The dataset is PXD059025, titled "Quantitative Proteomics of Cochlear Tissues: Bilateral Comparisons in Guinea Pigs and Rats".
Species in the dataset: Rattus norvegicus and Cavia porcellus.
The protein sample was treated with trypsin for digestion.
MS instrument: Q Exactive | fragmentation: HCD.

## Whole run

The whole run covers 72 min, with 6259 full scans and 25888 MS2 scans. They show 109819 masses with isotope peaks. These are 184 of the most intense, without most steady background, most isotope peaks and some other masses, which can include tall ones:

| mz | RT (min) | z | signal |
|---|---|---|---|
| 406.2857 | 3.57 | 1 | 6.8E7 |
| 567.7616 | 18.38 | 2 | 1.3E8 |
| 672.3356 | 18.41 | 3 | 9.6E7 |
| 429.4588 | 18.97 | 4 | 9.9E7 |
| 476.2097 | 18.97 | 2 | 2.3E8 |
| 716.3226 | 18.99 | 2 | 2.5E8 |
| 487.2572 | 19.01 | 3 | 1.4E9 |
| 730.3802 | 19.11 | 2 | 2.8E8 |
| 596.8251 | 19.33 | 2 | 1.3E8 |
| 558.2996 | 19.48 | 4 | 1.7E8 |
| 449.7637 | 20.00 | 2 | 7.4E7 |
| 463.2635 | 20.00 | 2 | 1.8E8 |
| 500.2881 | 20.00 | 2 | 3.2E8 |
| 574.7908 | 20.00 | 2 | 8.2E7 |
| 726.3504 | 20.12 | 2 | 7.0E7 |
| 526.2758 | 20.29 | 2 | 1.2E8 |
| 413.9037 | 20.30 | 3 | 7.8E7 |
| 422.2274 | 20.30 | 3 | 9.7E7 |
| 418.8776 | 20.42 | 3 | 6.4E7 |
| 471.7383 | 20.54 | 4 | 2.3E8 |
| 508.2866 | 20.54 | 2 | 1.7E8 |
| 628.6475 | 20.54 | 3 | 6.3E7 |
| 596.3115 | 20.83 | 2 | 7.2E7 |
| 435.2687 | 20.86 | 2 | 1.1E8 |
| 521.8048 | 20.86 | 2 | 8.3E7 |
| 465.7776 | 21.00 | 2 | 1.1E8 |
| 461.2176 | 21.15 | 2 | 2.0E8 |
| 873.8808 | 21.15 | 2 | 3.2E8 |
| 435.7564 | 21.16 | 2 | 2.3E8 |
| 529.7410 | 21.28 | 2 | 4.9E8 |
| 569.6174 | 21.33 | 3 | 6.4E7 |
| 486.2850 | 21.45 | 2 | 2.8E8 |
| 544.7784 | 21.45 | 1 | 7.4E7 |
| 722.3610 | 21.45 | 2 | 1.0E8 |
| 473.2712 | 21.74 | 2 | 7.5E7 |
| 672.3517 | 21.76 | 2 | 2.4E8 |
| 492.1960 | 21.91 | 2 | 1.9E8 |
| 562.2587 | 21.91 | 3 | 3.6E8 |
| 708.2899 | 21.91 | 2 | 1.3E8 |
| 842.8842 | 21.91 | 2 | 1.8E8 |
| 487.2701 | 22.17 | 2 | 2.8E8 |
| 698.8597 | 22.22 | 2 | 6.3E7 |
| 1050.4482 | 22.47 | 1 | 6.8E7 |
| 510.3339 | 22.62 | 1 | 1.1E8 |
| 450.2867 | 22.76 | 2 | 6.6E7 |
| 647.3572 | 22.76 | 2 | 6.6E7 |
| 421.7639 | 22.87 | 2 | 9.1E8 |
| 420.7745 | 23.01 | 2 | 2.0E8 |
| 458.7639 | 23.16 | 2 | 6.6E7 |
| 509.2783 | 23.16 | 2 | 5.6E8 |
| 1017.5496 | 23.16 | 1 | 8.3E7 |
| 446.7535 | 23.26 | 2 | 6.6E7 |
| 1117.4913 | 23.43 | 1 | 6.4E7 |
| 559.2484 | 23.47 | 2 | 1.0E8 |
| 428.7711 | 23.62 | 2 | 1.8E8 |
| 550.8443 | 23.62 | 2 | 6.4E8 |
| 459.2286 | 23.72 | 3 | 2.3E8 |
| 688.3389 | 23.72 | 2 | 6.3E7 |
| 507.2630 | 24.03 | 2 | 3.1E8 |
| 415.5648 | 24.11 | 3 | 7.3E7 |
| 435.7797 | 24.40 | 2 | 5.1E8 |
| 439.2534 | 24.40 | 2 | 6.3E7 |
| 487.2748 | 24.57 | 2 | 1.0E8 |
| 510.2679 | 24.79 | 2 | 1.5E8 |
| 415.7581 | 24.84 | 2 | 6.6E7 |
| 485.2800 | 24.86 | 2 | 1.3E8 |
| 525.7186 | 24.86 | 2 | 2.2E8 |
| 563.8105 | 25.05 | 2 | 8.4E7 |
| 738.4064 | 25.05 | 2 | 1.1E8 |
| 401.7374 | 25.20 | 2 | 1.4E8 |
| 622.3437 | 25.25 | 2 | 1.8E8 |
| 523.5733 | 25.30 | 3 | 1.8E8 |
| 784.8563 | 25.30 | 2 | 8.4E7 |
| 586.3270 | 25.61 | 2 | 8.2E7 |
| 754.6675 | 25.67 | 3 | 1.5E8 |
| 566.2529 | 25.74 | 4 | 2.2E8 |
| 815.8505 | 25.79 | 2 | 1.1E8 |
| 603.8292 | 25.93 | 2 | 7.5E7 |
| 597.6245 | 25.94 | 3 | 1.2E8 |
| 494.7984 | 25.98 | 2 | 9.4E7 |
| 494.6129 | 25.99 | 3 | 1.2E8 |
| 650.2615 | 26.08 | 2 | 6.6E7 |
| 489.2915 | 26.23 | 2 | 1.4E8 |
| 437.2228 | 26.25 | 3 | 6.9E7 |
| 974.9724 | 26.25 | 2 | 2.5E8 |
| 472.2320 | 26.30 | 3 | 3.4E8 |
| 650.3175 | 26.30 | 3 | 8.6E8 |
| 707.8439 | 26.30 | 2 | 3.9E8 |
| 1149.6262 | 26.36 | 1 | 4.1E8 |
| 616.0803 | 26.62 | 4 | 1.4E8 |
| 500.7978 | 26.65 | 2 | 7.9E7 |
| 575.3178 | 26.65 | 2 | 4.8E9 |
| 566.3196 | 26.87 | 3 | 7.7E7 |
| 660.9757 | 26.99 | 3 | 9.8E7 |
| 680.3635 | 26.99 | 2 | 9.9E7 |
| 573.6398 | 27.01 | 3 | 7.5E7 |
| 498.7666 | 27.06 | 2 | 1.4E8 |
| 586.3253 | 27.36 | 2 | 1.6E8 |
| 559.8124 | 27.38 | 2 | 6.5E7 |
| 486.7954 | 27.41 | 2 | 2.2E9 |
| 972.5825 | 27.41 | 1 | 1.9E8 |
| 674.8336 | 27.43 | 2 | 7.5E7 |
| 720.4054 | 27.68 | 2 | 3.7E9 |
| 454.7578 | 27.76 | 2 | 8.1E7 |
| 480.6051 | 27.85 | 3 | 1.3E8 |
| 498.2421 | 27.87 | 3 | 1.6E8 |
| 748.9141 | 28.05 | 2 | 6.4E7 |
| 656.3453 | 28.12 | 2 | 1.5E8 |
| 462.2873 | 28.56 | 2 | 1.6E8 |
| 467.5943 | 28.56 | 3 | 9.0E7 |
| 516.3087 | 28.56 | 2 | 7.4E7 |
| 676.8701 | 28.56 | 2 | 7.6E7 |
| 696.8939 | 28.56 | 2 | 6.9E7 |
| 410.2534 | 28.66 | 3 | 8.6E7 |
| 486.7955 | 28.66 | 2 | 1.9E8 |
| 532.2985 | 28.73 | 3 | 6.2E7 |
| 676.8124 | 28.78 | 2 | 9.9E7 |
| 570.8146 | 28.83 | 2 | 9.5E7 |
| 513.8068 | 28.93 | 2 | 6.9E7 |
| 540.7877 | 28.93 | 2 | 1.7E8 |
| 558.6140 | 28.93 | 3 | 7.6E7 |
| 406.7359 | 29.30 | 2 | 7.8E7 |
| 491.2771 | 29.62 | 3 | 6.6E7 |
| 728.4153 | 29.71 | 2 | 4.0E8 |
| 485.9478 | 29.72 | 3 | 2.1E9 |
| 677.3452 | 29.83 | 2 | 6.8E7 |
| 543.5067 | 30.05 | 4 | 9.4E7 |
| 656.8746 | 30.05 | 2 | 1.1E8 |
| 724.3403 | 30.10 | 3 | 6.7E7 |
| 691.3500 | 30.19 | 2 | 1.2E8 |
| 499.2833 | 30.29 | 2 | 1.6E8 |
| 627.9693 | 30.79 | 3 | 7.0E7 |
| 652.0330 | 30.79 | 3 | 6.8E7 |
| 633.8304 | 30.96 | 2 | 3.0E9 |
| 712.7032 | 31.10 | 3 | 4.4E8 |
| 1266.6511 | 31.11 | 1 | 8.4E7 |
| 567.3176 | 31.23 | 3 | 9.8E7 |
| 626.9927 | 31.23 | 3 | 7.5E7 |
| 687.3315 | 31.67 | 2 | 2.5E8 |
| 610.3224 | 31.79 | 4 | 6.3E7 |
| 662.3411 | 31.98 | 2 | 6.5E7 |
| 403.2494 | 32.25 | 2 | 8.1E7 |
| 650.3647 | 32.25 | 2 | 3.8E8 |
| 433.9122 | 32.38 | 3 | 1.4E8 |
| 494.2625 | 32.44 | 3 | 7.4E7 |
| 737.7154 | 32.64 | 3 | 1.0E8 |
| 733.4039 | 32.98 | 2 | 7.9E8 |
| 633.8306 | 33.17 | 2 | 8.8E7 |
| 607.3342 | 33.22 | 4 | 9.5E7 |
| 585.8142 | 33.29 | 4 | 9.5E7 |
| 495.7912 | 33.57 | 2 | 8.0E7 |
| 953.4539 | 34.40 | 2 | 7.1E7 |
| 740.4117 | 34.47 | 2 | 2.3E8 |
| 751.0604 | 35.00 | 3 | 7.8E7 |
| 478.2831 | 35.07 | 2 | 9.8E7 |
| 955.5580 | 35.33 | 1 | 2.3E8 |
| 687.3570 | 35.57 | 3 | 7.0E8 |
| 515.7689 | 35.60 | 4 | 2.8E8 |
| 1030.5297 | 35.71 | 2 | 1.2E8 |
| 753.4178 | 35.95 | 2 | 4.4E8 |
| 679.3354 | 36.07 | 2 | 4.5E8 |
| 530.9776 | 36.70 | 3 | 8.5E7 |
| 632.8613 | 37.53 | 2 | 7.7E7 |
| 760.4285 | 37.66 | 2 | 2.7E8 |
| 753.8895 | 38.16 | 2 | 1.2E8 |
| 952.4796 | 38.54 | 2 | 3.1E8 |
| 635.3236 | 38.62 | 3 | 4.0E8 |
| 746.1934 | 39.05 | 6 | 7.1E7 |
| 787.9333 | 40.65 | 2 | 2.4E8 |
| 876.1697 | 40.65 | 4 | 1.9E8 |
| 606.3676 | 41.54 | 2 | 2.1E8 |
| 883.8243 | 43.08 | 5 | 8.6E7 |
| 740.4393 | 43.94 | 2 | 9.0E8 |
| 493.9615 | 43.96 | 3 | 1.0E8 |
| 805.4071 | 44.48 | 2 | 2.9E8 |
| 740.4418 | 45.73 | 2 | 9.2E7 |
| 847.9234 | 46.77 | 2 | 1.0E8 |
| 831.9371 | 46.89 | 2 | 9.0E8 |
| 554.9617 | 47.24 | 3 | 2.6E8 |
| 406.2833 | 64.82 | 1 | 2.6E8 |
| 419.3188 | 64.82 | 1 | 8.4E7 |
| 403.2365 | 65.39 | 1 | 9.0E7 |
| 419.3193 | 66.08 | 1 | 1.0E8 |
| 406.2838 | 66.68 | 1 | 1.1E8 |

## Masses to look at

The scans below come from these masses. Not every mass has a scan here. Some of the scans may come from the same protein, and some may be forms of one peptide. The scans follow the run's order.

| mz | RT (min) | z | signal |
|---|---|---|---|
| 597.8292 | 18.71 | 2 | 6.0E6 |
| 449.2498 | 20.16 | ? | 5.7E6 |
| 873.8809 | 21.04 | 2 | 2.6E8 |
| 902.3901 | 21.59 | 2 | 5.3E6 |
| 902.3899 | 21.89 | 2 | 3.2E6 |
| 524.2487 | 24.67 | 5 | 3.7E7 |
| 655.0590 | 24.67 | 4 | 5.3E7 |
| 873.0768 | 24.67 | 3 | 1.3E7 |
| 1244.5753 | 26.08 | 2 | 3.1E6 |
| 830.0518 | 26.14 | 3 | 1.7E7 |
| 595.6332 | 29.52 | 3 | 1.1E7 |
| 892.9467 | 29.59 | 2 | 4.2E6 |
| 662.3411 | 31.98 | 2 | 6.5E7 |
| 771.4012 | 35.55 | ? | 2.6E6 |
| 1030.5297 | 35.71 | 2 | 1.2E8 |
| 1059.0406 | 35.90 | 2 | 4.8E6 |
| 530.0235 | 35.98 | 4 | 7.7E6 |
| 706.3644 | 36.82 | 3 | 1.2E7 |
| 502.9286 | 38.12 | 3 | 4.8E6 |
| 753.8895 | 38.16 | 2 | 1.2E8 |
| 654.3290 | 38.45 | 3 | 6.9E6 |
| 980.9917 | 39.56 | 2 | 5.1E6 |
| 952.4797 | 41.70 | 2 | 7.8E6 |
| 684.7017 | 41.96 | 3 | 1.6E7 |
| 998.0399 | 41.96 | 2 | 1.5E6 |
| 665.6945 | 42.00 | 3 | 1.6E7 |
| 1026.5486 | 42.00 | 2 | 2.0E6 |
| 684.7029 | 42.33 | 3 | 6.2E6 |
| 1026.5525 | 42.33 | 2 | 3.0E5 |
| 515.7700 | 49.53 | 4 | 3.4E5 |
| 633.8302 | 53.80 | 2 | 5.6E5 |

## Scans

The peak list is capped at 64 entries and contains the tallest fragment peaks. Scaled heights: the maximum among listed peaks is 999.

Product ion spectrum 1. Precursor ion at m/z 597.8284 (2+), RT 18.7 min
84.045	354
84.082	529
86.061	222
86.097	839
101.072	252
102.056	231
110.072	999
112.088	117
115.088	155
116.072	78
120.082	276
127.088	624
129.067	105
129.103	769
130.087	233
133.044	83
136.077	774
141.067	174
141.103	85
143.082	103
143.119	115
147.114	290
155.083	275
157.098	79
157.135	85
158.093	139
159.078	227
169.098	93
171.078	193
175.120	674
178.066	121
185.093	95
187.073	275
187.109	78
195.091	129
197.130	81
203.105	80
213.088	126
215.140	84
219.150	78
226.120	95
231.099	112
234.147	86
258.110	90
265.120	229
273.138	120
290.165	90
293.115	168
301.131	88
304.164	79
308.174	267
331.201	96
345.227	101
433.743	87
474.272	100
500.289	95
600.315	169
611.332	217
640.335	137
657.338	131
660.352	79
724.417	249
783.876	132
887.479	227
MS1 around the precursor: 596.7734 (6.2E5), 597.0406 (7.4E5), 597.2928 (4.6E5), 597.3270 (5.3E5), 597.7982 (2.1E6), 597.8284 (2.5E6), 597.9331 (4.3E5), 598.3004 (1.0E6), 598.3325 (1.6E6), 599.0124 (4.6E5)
Leading candidate: LGHYLHEVAR (prob. 0.99)
From: Albumin (Alb, P02770)
Peak labels: [(175.120, "y1"), (345.227, "y3"), (474.272, "y4"), (611.332, "y5"), (724.417, "y6"), (887.479, "y7"), (308.174, "b3"), (158.093, "y1-NH3"), (290.165, "b3-H2O"), (143.119, "a2"), (84.045, "imm(E-H2O)"), (86.097, "imm(L/I)"), (102.056, "imm(E)"), (110.072, "imm(H)"), (112.088, "imm(R-NH3)"), (136.077, "imm(Y)")]

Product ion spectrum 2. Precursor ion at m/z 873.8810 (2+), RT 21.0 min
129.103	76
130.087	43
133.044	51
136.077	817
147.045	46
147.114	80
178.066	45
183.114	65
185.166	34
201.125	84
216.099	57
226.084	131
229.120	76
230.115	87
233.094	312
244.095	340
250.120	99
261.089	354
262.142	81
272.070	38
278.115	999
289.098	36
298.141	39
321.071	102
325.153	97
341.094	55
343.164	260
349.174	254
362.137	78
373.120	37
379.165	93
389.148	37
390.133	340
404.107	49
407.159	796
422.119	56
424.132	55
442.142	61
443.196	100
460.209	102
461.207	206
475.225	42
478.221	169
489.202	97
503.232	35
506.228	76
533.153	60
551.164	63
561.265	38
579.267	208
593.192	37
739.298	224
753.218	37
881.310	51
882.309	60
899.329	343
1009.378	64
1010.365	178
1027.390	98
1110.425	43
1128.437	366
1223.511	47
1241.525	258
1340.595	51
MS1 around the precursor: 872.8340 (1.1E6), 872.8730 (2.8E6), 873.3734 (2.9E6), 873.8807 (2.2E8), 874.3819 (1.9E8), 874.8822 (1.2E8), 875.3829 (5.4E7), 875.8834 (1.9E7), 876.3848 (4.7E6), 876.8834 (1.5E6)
Leading candidate: YNEVLTQC[+57.0215]C[+57.0215]TESDK (prob. 0.99)
From: Albumin (Alb, P02770)
Peak labels: [(147.114, "y1"), (262.142, "y2"), (349.174, "y3"), (478.221, "y4"), (579.267, "y5"), (739.298, "y6"), (899.329, "y7"), (1027.390, "y8"), (1128.437, "y9"), (1241.525, "y10"), (1340.595, "y11"), (278.115, "b2"), (407.159, "b3"), (506.228, "b4"), (129.103, "y1-H2O"), (130.087, "y1-NH3"), (460.209, "y4-H2O"), (882.309, "y7-NH3"), (1009.378, "y8-H2O"), (1010.365, "y8-NH3"), (1110.425, "y9-H2O"), (1223.511, "y10-H2O"), (261.089, "b2-NH3"), (389.148, "b3-H2O"), (390.133, "b3-NH3"), (489.202, "b4-NH3"), (250.120, "a2"), (379.165, "a3"), (201.125, "internal EV-CO"), (216.099, "internal NE-CO"), (226.084, "internal NE-H2O"), (229.120, "internal EV"), (230.115, "internal TQ"), (244.095, "internal NE"), (289.098, "internal QC[+57.0215]"), (321.071, "internal C[+57.0215]C[+57.0215]"), (325.153, "internal NEV-H2O"), (343.164, "internal NEV"), (404.107, "internal C[+57.0215]C[+57.0215]T-H2O"), (422.119, "internal C[+57.0215]C[+57.0215]T"), (503.232, "internal LTQC[+57.0215]"), (551.164, "internal C[+57.0215]C[+57.0215]TE"), (133.044, "imm(C(cam))"), (136.077, "imm(Y)")]

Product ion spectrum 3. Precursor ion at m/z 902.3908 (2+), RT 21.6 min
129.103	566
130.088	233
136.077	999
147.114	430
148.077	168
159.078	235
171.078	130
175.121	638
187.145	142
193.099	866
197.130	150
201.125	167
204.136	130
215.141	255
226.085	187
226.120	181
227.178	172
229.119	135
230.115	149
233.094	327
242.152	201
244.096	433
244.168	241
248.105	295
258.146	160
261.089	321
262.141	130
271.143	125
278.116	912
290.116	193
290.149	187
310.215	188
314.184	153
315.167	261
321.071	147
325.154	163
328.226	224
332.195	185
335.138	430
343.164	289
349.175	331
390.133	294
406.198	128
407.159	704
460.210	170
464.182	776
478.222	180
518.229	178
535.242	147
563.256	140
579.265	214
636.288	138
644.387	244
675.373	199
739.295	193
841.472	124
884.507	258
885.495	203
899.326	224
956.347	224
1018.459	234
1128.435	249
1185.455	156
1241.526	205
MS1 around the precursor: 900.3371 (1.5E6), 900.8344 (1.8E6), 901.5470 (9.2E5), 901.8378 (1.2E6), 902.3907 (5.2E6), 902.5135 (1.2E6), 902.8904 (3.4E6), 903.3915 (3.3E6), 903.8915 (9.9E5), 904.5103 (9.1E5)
Leading candidate: not identified

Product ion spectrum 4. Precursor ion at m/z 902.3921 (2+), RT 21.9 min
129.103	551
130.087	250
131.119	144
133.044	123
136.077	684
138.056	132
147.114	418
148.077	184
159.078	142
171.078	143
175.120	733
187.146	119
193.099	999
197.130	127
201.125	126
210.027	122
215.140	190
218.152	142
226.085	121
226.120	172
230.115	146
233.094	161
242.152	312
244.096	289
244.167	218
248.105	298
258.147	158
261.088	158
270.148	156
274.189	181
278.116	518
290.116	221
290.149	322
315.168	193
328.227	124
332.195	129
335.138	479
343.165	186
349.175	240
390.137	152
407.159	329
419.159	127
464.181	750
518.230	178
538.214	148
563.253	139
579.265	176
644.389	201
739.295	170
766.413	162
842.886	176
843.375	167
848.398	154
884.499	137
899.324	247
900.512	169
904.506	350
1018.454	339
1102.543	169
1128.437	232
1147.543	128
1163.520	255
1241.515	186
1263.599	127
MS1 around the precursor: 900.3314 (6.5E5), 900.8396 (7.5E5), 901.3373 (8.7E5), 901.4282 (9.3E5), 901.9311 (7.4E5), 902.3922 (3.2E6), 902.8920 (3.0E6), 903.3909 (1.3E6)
Leading candidate: [+57.0215]-YNEVLTQC[+57.0215]C[+57.0215]TESDK (prob. 0.40); YNE[+57.0215]VLTQC[+57.0215]C[+57.0215]TESDK (prob. 0.30); another sequence or form (prob. 0.30)
From: Albumin (Alb, P02770), if the peptide is right
Peak labels for the first candidate: [(147.114, "y1"), (349.175, "y3"), (579.265, "y5"), (739.295, "y6"), (899.324, "y7"), (1128.437, "y9"), (1241.515, "y10"), (335.138, "b2"), (464.181, "b3"), (563.253, "b4"), (129.103, "y1-H2O"), (130.087, "y1-NH3"), (193.099, "a1"), (343.165, "internal NEV"), (133.044, "imm(C(cam))"), (136.077, "imm(Y)")]

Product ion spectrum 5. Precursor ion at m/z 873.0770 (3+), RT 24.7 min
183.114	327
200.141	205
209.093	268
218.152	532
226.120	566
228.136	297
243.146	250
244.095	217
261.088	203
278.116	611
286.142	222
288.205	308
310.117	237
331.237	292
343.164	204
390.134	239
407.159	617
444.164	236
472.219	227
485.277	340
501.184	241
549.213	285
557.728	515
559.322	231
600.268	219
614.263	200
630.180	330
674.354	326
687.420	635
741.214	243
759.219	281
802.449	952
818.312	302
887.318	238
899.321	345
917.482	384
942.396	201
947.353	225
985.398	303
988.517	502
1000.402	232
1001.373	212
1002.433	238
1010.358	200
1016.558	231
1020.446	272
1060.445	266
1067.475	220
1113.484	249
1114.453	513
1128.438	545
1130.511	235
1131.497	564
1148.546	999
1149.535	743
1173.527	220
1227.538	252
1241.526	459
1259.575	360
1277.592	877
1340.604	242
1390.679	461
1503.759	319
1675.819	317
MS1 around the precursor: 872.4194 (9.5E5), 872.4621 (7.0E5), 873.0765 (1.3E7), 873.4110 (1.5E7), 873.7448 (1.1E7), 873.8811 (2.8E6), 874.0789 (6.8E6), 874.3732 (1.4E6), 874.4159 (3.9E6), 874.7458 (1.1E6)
Leading candidate: INKEC[+57.0215]C[+57.0215]HGDLLEC[+57.0215]ADDRAELAK (prob. 0.99)
From: Albumin (Alb, P02770)
Peak labels: [(218.152, "y2"), (331.237, "y3"), (687.420, "y6"), (802.449, "y7"), (917.482, "y8"), (988.517, "y9"), (1148.546, "y10"), (1277.592, "y11"), (1390.679, "y12"), (1503.759, "y13"), (1675.819, "y15"), (1131.497, "y19++"), (228.136, "b2"), (485.277, "b4"), (243.146, "b4++"), (942.396, "b7"), (1114.453, "b9"), (557.728, "b9++"), (1227.538, "b10"), (614.263, "b10++"), (1340.604, "b11"), (1259.575, "y11-H2O"), (549.213, "b9-NH3++"), (200.141, "a2"), (286.142, "internal GDL"), (310.117, "internal HGD"), (472.219, "internal DRAE")]

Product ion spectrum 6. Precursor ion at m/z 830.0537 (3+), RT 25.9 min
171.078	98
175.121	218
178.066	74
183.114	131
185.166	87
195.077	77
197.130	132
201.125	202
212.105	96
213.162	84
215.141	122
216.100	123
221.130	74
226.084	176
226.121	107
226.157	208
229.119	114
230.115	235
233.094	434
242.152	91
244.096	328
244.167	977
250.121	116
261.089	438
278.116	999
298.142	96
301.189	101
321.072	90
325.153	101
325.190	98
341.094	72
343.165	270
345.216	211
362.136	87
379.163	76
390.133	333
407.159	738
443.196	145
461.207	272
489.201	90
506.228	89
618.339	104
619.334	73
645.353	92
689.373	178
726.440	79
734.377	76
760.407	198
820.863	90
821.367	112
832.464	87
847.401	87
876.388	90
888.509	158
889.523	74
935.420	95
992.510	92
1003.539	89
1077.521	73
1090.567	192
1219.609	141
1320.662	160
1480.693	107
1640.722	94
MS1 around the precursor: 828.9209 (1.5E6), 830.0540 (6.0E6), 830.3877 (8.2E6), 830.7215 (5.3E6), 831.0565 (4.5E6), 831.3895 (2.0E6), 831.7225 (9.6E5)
Compared with scan 2, the neutral mass is about 741.39 Da heavier. Recurring here: that scan's b2, b3 and b4. Moved by the same mass: scan 2's y1 to 888.509 (y8 here), y2 to 1003.539 (y9 here), y3 to 1090.567 (y10 here), y4 to 1219.609 (y11 here), y5 to 1320.662 (y12 here).
Leading candidate: YNEVLTQC[+57.0215]C[+57.0215]TESDKAAC[+57.0215]LTPK (prob. 0.99)
From: Albumin (Alb, P02770)
Peak labels: [(244.167, "y2"), (345.216, "y3"), (618.339, "y5"), (689.373, "y6"), (760.407, "y7"), (888.509, "y8"), (1003.539, "y9"), (1090.567, "y10"), (1219.609, "y11"), (1320.662, "y12"), (1480.693, "y13"), (1640.722, "y14"), (820.863, "y14++"), (935.420, "y16++"), (278.116, "b2"), (407.159, "b3"), (506.228, "b4"), (226.157, "y2-H2O"), (876.388, "y15-NH3++"), (261.089, "b2-NH3"), (390.133, "b3-NH3"), (489.201, "b4-NH3"), (250.121, "a2"), (379.163, "a3"), (185.166, "internal VL-CO"), (197.130, "internal LT-H2O"), (201.125, "internal EV-CO"), (212.105, "internal TQ-H2O"), (213.162, "internal VL"), (215.141, "internal LT"), (216.100, "internal NE-CO"), (226.084, "internal NE-H2O"), (229.119, "internal EV"), (230.115, "internal TQ"), (244.096, "internal NE"), (321.072, "internal C[+57.0215]C[+57.0215]"), (325.153, "internal NEV-H2O"), (343.165, "internal NEV"), (821.367, "y14++ M+1")]

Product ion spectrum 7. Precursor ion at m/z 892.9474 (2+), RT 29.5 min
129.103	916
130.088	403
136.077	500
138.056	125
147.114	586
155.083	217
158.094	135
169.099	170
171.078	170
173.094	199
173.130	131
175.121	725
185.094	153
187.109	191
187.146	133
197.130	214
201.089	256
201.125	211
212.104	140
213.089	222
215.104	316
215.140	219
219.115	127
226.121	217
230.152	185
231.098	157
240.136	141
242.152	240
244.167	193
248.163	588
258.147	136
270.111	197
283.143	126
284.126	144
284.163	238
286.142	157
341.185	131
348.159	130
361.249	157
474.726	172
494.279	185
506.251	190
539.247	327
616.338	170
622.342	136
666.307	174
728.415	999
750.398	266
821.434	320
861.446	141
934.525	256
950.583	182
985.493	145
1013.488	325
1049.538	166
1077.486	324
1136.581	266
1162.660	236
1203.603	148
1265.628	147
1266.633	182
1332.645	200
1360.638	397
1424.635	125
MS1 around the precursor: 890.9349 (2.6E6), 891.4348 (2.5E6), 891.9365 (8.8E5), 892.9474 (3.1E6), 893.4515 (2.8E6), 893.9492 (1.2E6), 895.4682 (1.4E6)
Leading candidate: M[+15.9949]SQRFPNAEFAEITK (prob. 0.99)
From: Albumin (Alb, P02770)
Peak labels: [(147.114, "y1"), (248.163, "y2"), (361.249, "y3"), (666.307, "b5"), (474.726, "b8++"), (1077.486, "b9"), (539.247, "b9++"), (1424.635, "b12"), (129.103, "y1-H2O"), (130.088, "y1-NH3"), (230.152, "y2-H2O"), (171.078, "b2-CH4SO"), (1013.488, "b9-CH4SO"), (1360.638, "b12-CH4SO"), (283.143, "internal PNA"), (348.159, "internal AEF")]

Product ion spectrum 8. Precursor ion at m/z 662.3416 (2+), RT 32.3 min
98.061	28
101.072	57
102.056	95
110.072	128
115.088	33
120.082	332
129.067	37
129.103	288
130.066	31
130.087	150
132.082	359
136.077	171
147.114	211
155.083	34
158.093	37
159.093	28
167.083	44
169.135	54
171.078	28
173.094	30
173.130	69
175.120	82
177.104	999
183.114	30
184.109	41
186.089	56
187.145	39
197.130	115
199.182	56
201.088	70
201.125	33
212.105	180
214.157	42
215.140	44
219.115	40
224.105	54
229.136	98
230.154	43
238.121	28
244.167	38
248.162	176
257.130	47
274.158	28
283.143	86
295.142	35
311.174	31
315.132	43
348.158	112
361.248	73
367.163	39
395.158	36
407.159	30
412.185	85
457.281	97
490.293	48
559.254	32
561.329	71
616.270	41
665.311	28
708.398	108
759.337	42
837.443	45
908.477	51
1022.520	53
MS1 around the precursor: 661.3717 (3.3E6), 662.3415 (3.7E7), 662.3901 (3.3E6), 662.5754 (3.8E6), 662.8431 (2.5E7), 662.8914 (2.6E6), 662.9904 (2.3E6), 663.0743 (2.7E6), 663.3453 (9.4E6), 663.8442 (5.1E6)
Relative to scan 7, the neutral mass is about 461.21 Da lighter. The peaks in common include that scan's y1, y2 and y3.
Leading candidate: [+57.0215]-FPNAEFAEITK (prob. 0.75); another sequence or form (prob. 0.25)
From: Albumin (Alb, P02770), if the peptide is right
Peak labels: [(147.114, "y1"), (248.162, "y2"), (361.248, "y3"), (490.293, "y4"), (561.329, "y5"), (708.398, "y6"), (837.443, "y7"), (908.477, "y8"), (1022.520, "y9"), (129.103, "y1-H2O"), (130.087, "y1-NH3"), (230.154, "y2-H2O"), (177.104, "a1"), (274.158, "a2"), (158.093, "internal NA-CO"), (173.094, "internal AE-CO"), (184.109, "internal PN-CO"), (186.089, "internal NA"), (187.145, "internal IT-CO"), (197.130, "internal IT-H2O"), (201.088, "internal AE"), (212.105, "internal PN"), (215.140, "internal IT"), (219.115, "internal FA"), (283.143, "internal PNA"), (315.132, "internal NAE"), (348.158, "internal AEF"), (412.185, "internal PNAE"), (559.254, "internal PNAEF"), (102.056, "imm(E)"), (120.082, "imm(F)")]

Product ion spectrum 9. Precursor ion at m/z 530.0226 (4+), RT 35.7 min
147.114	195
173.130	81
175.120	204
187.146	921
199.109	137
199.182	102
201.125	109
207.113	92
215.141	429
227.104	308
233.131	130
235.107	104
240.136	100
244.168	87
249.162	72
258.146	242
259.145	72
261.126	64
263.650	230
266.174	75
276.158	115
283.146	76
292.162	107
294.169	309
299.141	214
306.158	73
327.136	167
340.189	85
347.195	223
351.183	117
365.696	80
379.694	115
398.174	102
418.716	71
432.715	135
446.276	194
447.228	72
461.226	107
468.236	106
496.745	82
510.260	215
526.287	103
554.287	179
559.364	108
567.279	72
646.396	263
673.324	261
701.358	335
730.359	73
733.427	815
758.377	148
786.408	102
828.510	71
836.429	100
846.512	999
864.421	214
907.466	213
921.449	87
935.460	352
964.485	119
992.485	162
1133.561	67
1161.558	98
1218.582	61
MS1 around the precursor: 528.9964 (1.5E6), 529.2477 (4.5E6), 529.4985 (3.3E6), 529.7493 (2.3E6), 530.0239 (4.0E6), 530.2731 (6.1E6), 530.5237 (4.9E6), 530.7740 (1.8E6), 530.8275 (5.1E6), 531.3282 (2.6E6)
Leading candidate: no peptide assigned

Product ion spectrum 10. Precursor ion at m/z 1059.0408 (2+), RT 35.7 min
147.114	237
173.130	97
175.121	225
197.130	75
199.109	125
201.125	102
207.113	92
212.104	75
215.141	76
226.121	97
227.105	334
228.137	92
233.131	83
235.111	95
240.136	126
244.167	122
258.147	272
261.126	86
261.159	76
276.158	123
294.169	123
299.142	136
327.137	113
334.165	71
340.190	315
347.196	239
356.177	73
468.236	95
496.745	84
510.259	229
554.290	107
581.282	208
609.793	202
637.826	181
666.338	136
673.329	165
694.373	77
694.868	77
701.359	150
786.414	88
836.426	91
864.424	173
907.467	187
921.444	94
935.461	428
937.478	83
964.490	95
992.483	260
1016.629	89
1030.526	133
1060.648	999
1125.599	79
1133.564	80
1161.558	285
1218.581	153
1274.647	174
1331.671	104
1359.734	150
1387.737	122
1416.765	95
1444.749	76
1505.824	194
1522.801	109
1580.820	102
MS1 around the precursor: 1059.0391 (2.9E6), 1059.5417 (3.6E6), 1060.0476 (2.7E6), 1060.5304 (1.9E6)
Leading candidate: RHPYFYAPE[+57.0215]LLYYAEK (prob. 0.50); another sequence or form (prob. 0.50)
From: Albumin (Alb, P02770), if the peptide is right
Peak labels: [(147.114, "y1"), (276.158, "y2"), (347.196, "y3"), (510.259, "y4"), (673.329, "y5"), (786.414, "y6"), (294.169, "b2"), (554.290, "b4"), (701.359, "b5"), (864.424, "b6"), (935.461, "b7"), (1218.581, "b9"), (609.793, "b9++"), (1331.671, "b10"), (666.338, "b10++"), (1444.749, "b11"), (258.147, "y2-H2O"), (836.426, "a6"), (907.467, "a7")]

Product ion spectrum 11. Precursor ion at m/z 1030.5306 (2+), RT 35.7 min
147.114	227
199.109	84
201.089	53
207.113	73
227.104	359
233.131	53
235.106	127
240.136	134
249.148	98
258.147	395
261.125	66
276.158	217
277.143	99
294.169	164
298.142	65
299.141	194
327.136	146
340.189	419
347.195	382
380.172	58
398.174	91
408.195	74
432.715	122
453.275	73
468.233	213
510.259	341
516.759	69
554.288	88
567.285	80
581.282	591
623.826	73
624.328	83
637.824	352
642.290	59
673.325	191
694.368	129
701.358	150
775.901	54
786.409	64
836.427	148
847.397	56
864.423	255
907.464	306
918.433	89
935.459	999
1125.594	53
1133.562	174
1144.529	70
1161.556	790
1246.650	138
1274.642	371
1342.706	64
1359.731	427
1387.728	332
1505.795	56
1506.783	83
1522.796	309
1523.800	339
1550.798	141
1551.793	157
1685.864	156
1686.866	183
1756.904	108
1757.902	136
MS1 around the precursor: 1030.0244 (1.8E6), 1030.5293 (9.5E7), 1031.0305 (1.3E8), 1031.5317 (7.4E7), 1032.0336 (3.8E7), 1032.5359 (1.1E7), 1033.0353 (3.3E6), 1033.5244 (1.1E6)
Leading candidate: RHPYFYAPELLYYAEK (prob. 0.99)
From: Albumin (Alb, P02770)
Peak labels: [(147.114, "y1"), (276.158, "y2"), (347.195, "y3"), (510.259, "y4"), (673.325, "y5"), (786.409, "y6"), (1125.594, "y9"), (294.169, "b2"), (554.288, "b4"), (701.358, "b5"), (864.423, "b6"), (935.459, "b7"), (516.759, "b8++"), (1161.556, "b9"), (581.282, "b9++"), (1274.642, "b10"), (637.824, "b10++"), (1387.728, "b11"), (694.368, "b11++"), (1550.798, "b12"), (775.901, "b12++"), (258.147, "y2-H2O"), (277.143, "b2-NH3"), (847.397, "b6-NH3"), (918.433, "b7-NH3"), (1144.529, "b9-NH3"), (836.427, "a6"), (907.464, "a7"), (1133.562, "a9"), (1246.650, "a10"), (1359.731, "a11"), (1522.796, "a12"), (199.109, "internal PE-CO"), (201.089, "internal AE"), (227.104, "internal PE"), (233.131, "internal PY-CO"), (261.125, "internal PY"), (298.142, "internal APE"), (299.141, "internal YY-CO"), (327.136, "internal YY"), (340.189, "internal PEL"), (398.174, "internal YYA"), (408.195, "internal PYF"), (453.275, "internal PELL"), (1523.800, "a12 M+1"), (1551.793, "b12 M+1")]

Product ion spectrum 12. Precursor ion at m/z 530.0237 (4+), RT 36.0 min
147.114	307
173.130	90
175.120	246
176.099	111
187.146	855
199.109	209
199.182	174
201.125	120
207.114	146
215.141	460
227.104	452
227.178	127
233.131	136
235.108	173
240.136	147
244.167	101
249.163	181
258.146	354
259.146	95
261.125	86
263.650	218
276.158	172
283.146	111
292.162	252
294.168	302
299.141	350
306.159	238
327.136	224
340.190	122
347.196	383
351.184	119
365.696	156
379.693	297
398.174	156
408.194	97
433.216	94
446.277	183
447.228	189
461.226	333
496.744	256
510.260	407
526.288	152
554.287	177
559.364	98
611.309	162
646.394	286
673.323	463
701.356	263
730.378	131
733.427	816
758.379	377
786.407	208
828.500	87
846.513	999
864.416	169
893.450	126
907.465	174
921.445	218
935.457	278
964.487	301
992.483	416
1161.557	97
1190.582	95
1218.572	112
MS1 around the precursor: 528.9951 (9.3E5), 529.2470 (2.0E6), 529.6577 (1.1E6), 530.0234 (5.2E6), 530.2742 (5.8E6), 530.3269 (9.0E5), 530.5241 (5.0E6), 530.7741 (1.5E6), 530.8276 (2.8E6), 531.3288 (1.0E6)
Compared with scan 11, the neutral mass is about 57.02 Da heavier. Shared peaks include that scan's y1, y2, y3, y4, y5 and y6. Shifted by that mass: that scan's b4 to 611.309, b5 to 758.379, b6 to 921.445, b7 to 992.483, b9 to 1218.572.
Leading candidate: [+57.0215]-RHPYFYAPELLYYAEK (prob. 0.60); RH[+57.0215]PYFYAPELLYYAEK (prob. 0.15); another sequence or form (prob. 0.25)
From: Albumin (Alb, P02770), if the peptide is right
Peak labels for the first candidate: [(147.114, "y1"), (276.158, "y2"), (347.196, "y3"), (510.260, "y4"), (673.323, "y5"), (786.407, "y6"), (176.099, "b2++"), (611.309, "b4"), (306.159, "b4++"), (758.379, "b5"), (379.693, "b5++"), (921.445, "b6"), (461.226, "b6++"), (992.483, "b7"), (496.744, "b7++"), (1218.572, "b9"), (258.146, "y2-H2O"), (893.450, "a6"), (964.487, "a7"), (1190.582, "a9"), (340.190, "internal PEL"), (398.174, "internal YYA"), (408.194, "internal PYF")]

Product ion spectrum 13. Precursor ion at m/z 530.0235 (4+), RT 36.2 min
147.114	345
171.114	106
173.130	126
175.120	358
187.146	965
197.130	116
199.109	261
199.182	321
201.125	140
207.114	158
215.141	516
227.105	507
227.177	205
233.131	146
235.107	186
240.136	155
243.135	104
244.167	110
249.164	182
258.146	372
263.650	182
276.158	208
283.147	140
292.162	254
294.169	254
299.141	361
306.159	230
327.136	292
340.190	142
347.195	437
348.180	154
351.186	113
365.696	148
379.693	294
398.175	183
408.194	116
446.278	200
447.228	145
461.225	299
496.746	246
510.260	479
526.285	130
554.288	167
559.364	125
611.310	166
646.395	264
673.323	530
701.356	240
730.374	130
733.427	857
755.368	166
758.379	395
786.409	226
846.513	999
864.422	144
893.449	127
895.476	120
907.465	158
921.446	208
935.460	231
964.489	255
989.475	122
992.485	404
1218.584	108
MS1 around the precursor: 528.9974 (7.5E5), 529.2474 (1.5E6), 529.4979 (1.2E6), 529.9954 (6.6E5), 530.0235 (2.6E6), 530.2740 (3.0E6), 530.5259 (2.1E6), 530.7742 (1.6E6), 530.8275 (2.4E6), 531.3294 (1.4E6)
Relative to scan 11, the neutral mass is about 57.02 Da heavier. Recurring here: scan 11's y1, y2, y3, y4, y5 and y6. Moved by the same mass: scan 11's b4 to 611.310, b5 to 758.379, b6 to 921.446, b7 to 992.485, b9 to 1218.584.
Leading candidate: [+57.0215]-RHPYFYAPELLYYAEK (prob. 0.55); RH[+57.0215]PYFYAPELLYYAEK (prob. 0.15); another sequence or form (prob. 0.30)
From: Albumin (Alb, P02770), if the peptide is right
Peak labels for the first candidate: [(147.114, "y1"), (276.158, "y2"), (347.195, "y3"), (510.260, "y4"), (673.323, "y5"), (786.409, "y6"), (611.310, "b4"), (306.159, "b4++"), (758.379, "b5"), (379.693, "b5++"), (921.446, "b6"), (461.225, "b6++"), (992.485, "b7"), (496.746, "b7++"), (1218.584, "b9"), (258.146, "y2-H2O"), (893.449, "a6"), (964.489, "a7"), (340.190, "internal PEL"), (398.175, "internal YYA"), (408.194, "internal PYF")]

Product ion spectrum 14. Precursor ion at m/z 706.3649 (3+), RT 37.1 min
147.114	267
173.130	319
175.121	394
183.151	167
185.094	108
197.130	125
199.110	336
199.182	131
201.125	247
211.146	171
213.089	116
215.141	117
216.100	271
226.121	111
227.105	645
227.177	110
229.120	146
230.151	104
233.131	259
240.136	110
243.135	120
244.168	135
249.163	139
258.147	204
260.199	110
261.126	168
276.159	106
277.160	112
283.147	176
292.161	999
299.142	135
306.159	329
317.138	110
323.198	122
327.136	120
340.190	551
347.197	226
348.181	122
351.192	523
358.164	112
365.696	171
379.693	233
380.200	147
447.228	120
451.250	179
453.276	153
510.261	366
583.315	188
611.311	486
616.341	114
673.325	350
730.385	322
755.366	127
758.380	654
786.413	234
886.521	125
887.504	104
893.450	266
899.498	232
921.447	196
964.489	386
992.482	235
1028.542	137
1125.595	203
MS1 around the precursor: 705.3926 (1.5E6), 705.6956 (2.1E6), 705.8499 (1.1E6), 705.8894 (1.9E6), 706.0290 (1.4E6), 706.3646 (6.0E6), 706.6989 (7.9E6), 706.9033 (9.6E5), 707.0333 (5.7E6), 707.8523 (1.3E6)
Relative to scan 11, the neutral mass is about 57.03 Da heavier. Recurring here: scan 11's y1, y2, y3, y4, y5, y6 and y9. Moved by the same mass: scan 11's b2 to 351.192, b4 to 611.311, b5 to 758.380, b6 to 921.447, b7 to 992.482.
Leading candidate: [+57.0215]-RHPYFYAPELLYYAEK (prob. 0.55); RH[+57.0215]PYFYAPELLYYAEK (prob. 0.15); another sequence or form (prob. 0.30)
From: Albumin (Alb, P02770), if the peptide is right
Peak labels for the first candidate: [(147.114, "y1"), (276.159, "y2"), (347.197, "y3"), (510.261, "y4"), (673.325, "y5"), (786.413, "y6"), (899.498, "y7"), (1028.542, "y8"), (1125.595, "y9"), (351.192, "b2"), (611.311, "b4"), (306.159, "b4++"), (758.380, "b5"), (379.693, "b5++"), (921.447, "b6"), (992.482, "b7"), (258.147, "y2-H2O"), (323.198, "a2"), (583.315, "a4"), (730.385, "a5"), (893.450, "a6"), (964.489, "a7"), (340.190, "internal PEL"), (453.276, "internal PELL"), (616.341, "internal PELLY")]

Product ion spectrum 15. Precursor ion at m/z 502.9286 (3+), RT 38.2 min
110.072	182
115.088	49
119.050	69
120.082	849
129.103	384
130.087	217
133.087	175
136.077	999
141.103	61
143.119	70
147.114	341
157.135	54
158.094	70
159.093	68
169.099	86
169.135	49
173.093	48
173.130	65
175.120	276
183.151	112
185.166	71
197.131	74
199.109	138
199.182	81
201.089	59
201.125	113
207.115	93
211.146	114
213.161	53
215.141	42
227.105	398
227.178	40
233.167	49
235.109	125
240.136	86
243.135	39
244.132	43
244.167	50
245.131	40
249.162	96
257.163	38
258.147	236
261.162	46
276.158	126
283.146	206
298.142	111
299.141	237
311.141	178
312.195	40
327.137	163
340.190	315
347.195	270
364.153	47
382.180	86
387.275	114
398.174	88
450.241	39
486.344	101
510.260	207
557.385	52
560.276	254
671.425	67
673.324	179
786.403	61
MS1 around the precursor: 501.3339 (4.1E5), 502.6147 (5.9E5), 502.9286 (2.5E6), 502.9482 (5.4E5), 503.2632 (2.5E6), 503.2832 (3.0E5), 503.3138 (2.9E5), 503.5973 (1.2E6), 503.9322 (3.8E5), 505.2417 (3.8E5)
Against scan 11, this peptide measures about 553.28 Da lighter. Recurring here: scan 11's y1, y2, y3, y4, y5 and y6. Moved by the same mass: that scan's b6 to 311.141 (b2 here), b7 to 382.180 (b3 here).
Leading candidate: FYAPELLYYAEK (prob. 0.99)
From: Albumin (Alb, P02770)
Peak labels: [(147.114, "y1"), (276.158, "y2"), (347.195, "y3"), (510.260, "y4"), (673.324, "y5"), (786.403, "y6"), (311.141, "b2"), (382.180, "b3"), (129.103, "y1-H2O"), (130.087, "y1-NH3"), (258.147, "y2-H2O"), (283.146, "a2"), (141.103, "internal AP-CO"), (169.099, "internal AP"), (173.093, "internal AE-CO"), (199.109, "internal PE-CO"), (199.182, "internal LL-CO"), (201.089, "internal AE"), (207.115, "internal YA-CO"), (215.141, "internal EL-CO"), (227.105, "internal PE"), (227.178, "internal LL"), (235.109, "internal YA"), (243.135, "internal EL"), (298.142, "internal APE"), (299.141, "internal YY-CO"), (327.137, "internal YY"), (340.190, "internal PEL"), (364.153, "internal YAE"), (398.174, "internal YYA"), (120.082, "imm(F)"), (136.077, "imm(Y)")]

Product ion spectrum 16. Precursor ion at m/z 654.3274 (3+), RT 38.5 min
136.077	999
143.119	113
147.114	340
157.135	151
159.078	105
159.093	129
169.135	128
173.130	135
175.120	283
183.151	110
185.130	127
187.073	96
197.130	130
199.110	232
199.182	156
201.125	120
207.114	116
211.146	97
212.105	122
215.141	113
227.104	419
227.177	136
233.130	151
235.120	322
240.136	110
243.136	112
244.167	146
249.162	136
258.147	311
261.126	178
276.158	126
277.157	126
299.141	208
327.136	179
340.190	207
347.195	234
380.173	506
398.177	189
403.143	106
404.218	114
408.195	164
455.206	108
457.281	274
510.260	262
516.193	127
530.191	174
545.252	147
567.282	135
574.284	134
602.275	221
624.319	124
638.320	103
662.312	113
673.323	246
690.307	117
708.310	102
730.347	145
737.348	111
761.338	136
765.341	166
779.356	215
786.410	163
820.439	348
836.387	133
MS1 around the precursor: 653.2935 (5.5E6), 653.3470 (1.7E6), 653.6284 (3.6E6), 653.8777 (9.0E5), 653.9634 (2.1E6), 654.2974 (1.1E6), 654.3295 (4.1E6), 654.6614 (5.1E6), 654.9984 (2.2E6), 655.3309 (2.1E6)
Compared with scan 11, the neutral mass is about 99.09 Da lighter. Recurring here: scan 11's y1, y2, y3, y4, y5 and y6.
Leading candidate: HPYFYAPE[+57.0215]LLYYAEK (prob. 0.50); [+57.0215]-HPYFYAPELLYYAEK (prob. 0.10); another sequence or form (prob. 0.40)
From: Albumin (Alb, P02770), if the peptide is right
Peak labels for the first candidate: [(147.114, "y1"), (276.158, "y2"), (347.195, "y3"), (510.260, "y4"), (673.323, "y5"), (786.410, "y6"), (235.120, "b2"), (545.252, "b4"), (708.310, "b5"), (779.356, "b6"), (258.147, "y2-H2O"), (380.173, "b3-H2O"), (690.307, "b5-H2O"), (761.338, "b6-H2O"), (398.177, "internal YYA"), (408.195, "internal PYF"), (136.077, "imm(Y)")]

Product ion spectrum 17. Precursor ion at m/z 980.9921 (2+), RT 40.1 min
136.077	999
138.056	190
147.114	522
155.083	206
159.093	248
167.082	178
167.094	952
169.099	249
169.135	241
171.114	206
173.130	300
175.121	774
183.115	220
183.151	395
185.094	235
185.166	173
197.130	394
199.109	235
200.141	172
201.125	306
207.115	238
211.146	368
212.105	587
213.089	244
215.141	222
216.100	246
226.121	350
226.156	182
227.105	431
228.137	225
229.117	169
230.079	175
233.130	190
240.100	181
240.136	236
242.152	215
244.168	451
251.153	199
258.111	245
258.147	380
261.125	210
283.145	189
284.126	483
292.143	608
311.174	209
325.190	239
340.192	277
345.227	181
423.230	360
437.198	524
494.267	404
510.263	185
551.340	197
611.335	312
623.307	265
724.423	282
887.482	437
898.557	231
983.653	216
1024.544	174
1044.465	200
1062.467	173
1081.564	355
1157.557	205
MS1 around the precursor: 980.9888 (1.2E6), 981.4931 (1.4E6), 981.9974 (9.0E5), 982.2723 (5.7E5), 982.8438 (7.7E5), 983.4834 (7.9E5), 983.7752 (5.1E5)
Leading candidate: no reliable match

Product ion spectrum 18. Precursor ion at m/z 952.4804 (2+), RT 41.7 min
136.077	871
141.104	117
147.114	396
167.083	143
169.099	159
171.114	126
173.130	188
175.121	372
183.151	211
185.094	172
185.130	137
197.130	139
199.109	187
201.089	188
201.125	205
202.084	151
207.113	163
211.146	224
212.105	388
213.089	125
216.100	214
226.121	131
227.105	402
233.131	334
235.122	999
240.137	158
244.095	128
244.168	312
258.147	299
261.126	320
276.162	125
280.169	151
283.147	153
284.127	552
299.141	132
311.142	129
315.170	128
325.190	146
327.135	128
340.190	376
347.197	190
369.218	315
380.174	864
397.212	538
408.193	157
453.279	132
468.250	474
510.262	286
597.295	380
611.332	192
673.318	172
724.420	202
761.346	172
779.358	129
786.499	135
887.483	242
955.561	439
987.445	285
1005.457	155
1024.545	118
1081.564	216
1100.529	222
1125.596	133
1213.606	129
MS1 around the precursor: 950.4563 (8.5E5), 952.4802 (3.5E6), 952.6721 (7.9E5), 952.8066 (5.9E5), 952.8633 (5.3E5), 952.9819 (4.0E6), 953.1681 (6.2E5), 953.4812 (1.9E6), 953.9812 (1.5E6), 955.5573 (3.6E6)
Relative to scan 11, this peptide measures about 156.10 Da lighter. Recurring here: scan 11's y1, y2, y3, y4 and y9. Shifted by that mass: scan 11's b7 to 779.358 (b6 here), b9 to 1005.457 (b8 here).
Leading candidate: HPYFYAPELLYYAEK (prob. 0.99)
From: Albumin (Alb, P02770)
Peak labels: [(147.114, "y1"), (276.162, "y2"), (347.197, "y3"), (510.262, "y4"), (1125.596, "y9"), (235.122, "b2"), (779.358, "b6"), (1005.457, "b8"), (258.147, "y2-H2O"), (380.174, "b3-H2O"), (761.346, "b6-H2O"), (987.445, "b8-H2O"), (1100.529, "b9-H2O"), (1213.606, "b10-H2O"), (340.190, "internal PEL"), (408.193, "internal PYF"), (453.279, "internal PELL"), (136.077, "imm(Y)")]

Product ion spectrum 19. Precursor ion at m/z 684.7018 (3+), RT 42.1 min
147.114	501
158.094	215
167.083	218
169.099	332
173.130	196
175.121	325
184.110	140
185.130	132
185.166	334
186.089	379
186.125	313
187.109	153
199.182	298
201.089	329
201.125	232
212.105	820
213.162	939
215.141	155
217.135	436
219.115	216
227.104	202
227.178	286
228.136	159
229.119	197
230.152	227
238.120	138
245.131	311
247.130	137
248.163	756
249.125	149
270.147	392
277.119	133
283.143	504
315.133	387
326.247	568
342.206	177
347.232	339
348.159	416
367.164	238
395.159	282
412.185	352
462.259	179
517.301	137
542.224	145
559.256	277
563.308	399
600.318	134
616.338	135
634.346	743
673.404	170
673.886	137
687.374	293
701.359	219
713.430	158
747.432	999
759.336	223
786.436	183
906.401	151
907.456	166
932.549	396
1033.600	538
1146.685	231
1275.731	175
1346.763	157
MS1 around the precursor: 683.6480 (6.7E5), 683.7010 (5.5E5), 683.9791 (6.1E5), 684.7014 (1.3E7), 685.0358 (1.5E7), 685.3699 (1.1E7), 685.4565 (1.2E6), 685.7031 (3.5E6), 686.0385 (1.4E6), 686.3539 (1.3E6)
Leading candidate: FPNAEFAEITK[+57.0215]LATDVTK (prob. 0.90)
From: Albumin (Alb, P02770)
Peak labels: [(147.114, "y1"), (248.163, "y2"), (347.232, "y3"), (462.259, "y4"), (563.308, "y5"), (634.346, "y6"), (747.432, "y7"), (932.549, "y8"), (1033.600, "y9"), (517.301, "y9++"), (1146.685, "y10"), (1275.731, "y11"), (1346.763, "y12"), (673.886, "y12++"), (245.131, "b2"), (559.256, "b5"), (906.401, "b8"), (230.152, "y2-H2O"), (616.338, "y6-H2O"), (542.224, "b5-NH3"), (701.359, "b12-NH3++"), (217.135, "a2"), (158.094, "internal NA-CO"), (173.130, "internal VT-CO"), (184.110, "internal PN-CO"), (185.130, "internal LA"), (186.089, "internal NA"), (201.089, "internal AE"), (201.125, "internal VT"), (212.105, "internal PN"), (215.141, "internal IT"), (219.115, "internal FA"), (249.125, "internal EF-CO"), (277.119, "internal EF"), (283.143, "internal PNA"), (315.133, "internal NAE"), (348.159, "internal AEF"), (412.185, "internal PNAE")]

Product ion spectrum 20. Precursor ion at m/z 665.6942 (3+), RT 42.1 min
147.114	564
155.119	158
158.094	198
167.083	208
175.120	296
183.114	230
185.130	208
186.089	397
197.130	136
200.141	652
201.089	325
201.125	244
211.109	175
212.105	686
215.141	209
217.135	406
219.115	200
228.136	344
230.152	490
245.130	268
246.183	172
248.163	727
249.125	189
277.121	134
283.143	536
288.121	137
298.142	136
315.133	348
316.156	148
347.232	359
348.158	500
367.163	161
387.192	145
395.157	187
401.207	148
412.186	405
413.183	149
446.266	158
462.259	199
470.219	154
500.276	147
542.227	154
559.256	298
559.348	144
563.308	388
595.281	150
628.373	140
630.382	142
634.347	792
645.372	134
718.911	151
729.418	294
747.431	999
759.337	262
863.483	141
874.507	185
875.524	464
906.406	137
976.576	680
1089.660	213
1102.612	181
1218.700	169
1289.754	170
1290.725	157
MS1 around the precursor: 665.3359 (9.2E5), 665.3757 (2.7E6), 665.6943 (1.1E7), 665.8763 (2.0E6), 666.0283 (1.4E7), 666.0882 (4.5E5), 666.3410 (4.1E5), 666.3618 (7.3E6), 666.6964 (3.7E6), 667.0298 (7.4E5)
Compared with scan 19, the neutral mass is about 57.02 Da lighter. Recurring here: scan 19's b8, y1, y2, y3, y4, y5, y6 and y7. Shifted by that mass, divided by the ion's charge: scan 19's y8 to 875.524, y9 to 976.576, y10 to 1089.660, y11 to 1218.700, y12++ to 645.372.
Leading candidate: FPNAEFAEITKLATDVTK (prob. 0.99)
From: Albumin (Alb, P02770)
Peak labels: [(147.114, "y1"), (248.163, "y2"), (347.232, "y3"), (462.259, "y4"), (563.308, "y5"), (634.347, "y6"), (747.431, "y7"), (875.524, "y8"), (976.576, "y9"), (1089.660, "y10"), (1218.700, "y11"), (645.372, "y12++"), (718.911, "y13++"), (245.130, "b2"), (559.256, "b5"), (906.406, "b8"), (230.152, "y2-H2O"), (729.418, "y7-H2O"), (413.183, "b4-NH3"), (542.227, "b5-NH3"), (217.135, "a2"), (158.094, "internal NA-CO"), (183.114, "internal VT-H2O"), (185.130, "internal LA"), (186.089, "internal NA"), (197.130, "internal IT-H2O"), (201.089, "internal AE"), (201.125, "internal VT"), (212.105, "internal PN"), (215.141, "internal IT"), (219.115, "internal FA"), (249.125, "internal EF-CO"), (277.121, "internal EF"), (283.143, "internal PNA"), (288.121, "internal ATD"), (298.142, "internal TDV-H2O"), (315.133, "internal NAE"), (316.156, "internal TDV"), (348.158, "internal AEF"), (387.192, "internal ATDV"), (401.207, "internal LATD"), (412.186, "internal PNAE")]

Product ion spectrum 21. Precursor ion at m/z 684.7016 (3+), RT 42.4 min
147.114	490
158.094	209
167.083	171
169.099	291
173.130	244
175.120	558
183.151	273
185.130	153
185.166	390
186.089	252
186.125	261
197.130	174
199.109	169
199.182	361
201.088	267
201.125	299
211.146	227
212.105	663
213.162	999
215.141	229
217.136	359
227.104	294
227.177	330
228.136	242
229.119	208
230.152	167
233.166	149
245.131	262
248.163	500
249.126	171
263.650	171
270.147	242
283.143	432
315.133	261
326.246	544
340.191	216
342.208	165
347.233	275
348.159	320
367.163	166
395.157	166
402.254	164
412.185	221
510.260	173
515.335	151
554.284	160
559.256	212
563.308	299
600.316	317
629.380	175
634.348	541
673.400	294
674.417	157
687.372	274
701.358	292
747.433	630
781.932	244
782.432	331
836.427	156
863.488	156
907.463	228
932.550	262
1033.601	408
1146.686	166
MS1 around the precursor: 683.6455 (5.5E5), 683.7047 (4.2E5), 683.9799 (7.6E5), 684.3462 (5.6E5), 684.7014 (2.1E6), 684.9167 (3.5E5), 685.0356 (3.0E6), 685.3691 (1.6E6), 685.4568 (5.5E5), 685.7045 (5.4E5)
The same precursor as scan 19 and at about the same time. The peaks in common include that scan's y2, y3, y5, y6, y7, y8, y9 and y10.
Leading candidate: FPNAEFAEITK[+57.0215]LATDVTK (prob. 0.90)
From: Albumin (Alb, P02770)
Peak labels: [(147.114, "y1"), (248.163, "y2"), (347.233, "y3"), (563.308, "y5"), (634.348, "y6"), (747.433, "y7"), (932.550, "y8"), (1033.601, "y9"), (1146.686, "y10"), (245.131, "b2"), (559.256, "b5"), (230.152, "y2-H2O"), (701.358, "b12-NH3++"), (217.136, "a2"), (283.143, "internal PNA"), (315.133, "internal NAE"), (348.159, "internal AEF"), (412.185, "internal PNAE")]

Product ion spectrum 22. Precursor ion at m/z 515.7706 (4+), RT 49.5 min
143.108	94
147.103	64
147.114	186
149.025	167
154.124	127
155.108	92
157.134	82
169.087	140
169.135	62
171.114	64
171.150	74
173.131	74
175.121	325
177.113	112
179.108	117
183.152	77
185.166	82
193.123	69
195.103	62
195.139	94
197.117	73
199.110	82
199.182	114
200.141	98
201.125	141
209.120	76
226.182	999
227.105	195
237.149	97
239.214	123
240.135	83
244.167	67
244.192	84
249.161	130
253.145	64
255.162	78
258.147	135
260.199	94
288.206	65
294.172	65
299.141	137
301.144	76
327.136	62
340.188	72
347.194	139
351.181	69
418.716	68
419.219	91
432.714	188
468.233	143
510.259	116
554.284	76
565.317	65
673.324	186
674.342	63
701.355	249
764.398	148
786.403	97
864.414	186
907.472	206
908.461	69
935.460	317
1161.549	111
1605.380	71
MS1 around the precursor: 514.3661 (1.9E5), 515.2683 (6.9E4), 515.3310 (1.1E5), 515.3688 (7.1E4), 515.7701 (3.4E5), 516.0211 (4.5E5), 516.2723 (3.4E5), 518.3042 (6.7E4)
Same neutral mass as scan 11, at another charge, but 14 min later. Recurring here: scan 11's b6, b7, b9, y1, y3, y4, y5 and y6.
Leading candidate: RHPYFYAPELLYYAEK (prob. 0.99)
From: Albumin (Alb, P02770)
Peak labels: [(147.114, "y1"), (347.194, "y3"), (510.259, "y4"), (673.324, "y5"), (786.403, "y6"), (294.172, "b2"), (554.284, "b4"), (701.355, "b5"), (351.181, "b5++"), (864.414, "b6"), (432.714, "b6++"), (935.460, "b7"), (468.233, "b7++"), (1161.549, "b9"), (258.147, "y2-H2O"), (340.188, "internal PEL")]

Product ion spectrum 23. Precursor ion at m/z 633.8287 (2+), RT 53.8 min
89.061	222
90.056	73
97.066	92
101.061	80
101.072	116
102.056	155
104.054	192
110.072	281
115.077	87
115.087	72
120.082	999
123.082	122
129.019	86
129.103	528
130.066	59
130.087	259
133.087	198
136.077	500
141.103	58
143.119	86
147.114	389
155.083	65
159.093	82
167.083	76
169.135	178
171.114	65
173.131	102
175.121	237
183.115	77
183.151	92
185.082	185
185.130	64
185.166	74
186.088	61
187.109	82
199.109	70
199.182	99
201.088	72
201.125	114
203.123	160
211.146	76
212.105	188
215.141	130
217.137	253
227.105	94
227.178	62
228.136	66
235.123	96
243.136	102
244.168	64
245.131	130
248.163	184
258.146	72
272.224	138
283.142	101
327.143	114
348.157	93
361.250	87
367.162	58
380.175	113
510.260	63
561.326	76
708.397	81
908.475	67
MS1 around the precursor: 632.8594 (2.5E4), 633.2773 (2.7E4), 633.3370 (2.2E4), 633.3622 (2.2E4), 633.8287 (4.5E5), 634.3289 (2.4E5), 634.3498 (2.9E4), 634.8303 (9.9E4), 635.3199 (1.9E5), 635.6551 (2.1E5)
Relative to scan 20, this peptide measures about 728.42 Da lighter. Recurring here: scan 20's b2, y1 and y2. Shifted by that mass: scan 20's y10 to 361.250 (y3 here).
Leading candidate: FPNAEFAEITK (prob. 0.99)
From: Albumin (Alb, P02770)
Peak labels: [(147.114, "y1"), (248.163, "y2"), (361.250, "y3"), (561.326, "y5"), (708.397, "y6"), (908.475, "y8"), (245.131, "b2"), (129.103, "y1-H2O"), (130.087, "y1-NH3"), (217.137, "a2"), (283.142, "internal PNA"), (348.157, "internal AEF"), (102.056, "imm(E)"), (120.082, "imm(F)")]

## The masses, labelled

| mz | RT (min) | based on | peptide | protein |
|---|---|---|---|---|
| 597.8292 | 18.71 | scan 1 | LGHYLHEVAR | Alb |
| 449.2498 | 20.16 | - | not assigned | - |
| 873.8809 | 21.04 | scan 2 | YNEVLTQC[+57.0215]C[+57.0215]TESDK | Alb |
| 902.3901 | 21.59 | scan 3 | not assigned | - |
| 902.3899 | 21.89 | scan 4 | [+57.0215]-YNEVLTQC[+57.0215]C[+57.0215]TESDK (only a guess) | Alb, if the peptide is right |
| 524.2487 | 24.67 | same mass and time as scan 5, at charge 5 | INKEC[+57.0215]C[+57.0215]HGDLLEC[+57.0215]ADDRAELAK | Alb |
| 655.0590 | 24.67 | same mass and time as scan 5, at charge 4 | INKEC[+57.0215]C[+57.0215]HGDLLEC[+57.0215]ADDRAELAK | Alb |
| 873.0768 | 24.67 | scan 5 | INKEC[+57.0215]C[+57.0215]HGDLLEC[+57.0215]ADDRAELAK | Alb |
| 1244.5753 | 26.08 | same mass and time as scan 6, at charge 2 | YNEVLTQC[+57.0215]C[+57.0215]TESDKAAC[+57.0215]LTPK | Alb |
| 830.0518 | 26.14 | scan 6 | YNEVLTQC[+57.0215]C[+57.0215]TESDKAAC[+57.0215]LTPK | Alb |
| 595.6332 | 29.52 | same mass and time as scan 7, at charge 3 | M[+15.9949]SQRFPNAEFAEITK | Alb |
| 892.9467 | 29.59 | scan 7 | M[+15.9949]SQRFPNAEFAEITK | Alb |
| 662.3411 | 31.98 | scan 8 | [+57.0215]-FPNAEFAEITK (uncertain) | Alb, if the peptide is right |
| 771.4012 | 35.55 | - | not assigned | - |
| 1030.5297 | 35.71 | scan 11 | RHPYFYAPELLYYAEK | Alb |
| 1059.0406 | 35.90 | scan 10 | RHPYFYAPE[+57.0215]LLYYAEK (uncertain) | Alb, if the peptide is right |
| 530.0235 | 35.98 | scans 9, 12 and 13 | [+57.0215]-RHPYFYAPELLYYAEK (uncertain) | Alb, if the peptide is right |
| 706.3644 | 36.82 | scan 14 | [+57.0215]-RHPYFYAPELLYYAEK (uncertain) | Alb, if the peptide is right |
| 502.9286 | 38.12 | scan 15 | FYAPELLYYAEK | Alb |
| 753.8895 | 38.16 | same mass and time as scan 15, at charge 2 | FYAPELLYYAEK | Alb |
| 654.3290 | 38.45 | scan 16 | HPYFYAPE[+57.0215]LLYYAEK (uncertain) | Alb, if the peptide is right |
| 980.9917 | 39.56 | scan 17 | not assigned | - |
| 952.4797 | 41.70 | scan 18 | HPYFYAPELLYYAEK | Alb |
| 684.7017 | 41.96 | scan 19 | FPNAEFAEITK[+57.0215]LATDVTK | Alb |
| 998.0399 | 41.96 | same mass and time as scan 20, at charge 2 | FPNAEFAEITKLATDVTK | Alb |
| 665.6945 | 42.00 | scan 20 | FPNAEFAEITKLATDVTK | Alb |
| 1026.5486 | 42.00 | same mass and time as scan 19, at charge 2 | FPNAEFAEITK[+57.0215]LATDVTK | Alb |
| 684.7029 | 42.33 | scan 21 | FPNAEFAEITK[+57.0215]LATDVTK | Alb |
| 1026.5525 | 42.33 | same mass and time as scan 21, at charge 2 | FPNAEFAEITK[+57.0215]LATDVTK | Alb |
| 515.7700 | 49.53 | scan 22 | RHPYFYAPELLYYAEK | Alb |
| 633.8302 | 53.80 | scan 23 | FPNAEFAEITK | Alb |

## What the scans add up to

- Scans 1, 2, 5, 6, 7, 11, 15, 18, 19, 20, 21, 22 and 23: 10 peptides of Albumin (Alb, P02770). These scans cover residues 159-205 and 243-286 of its 608 residues. Scans 4, 8, 10, 12, 13, 14 and 16 may belong here too.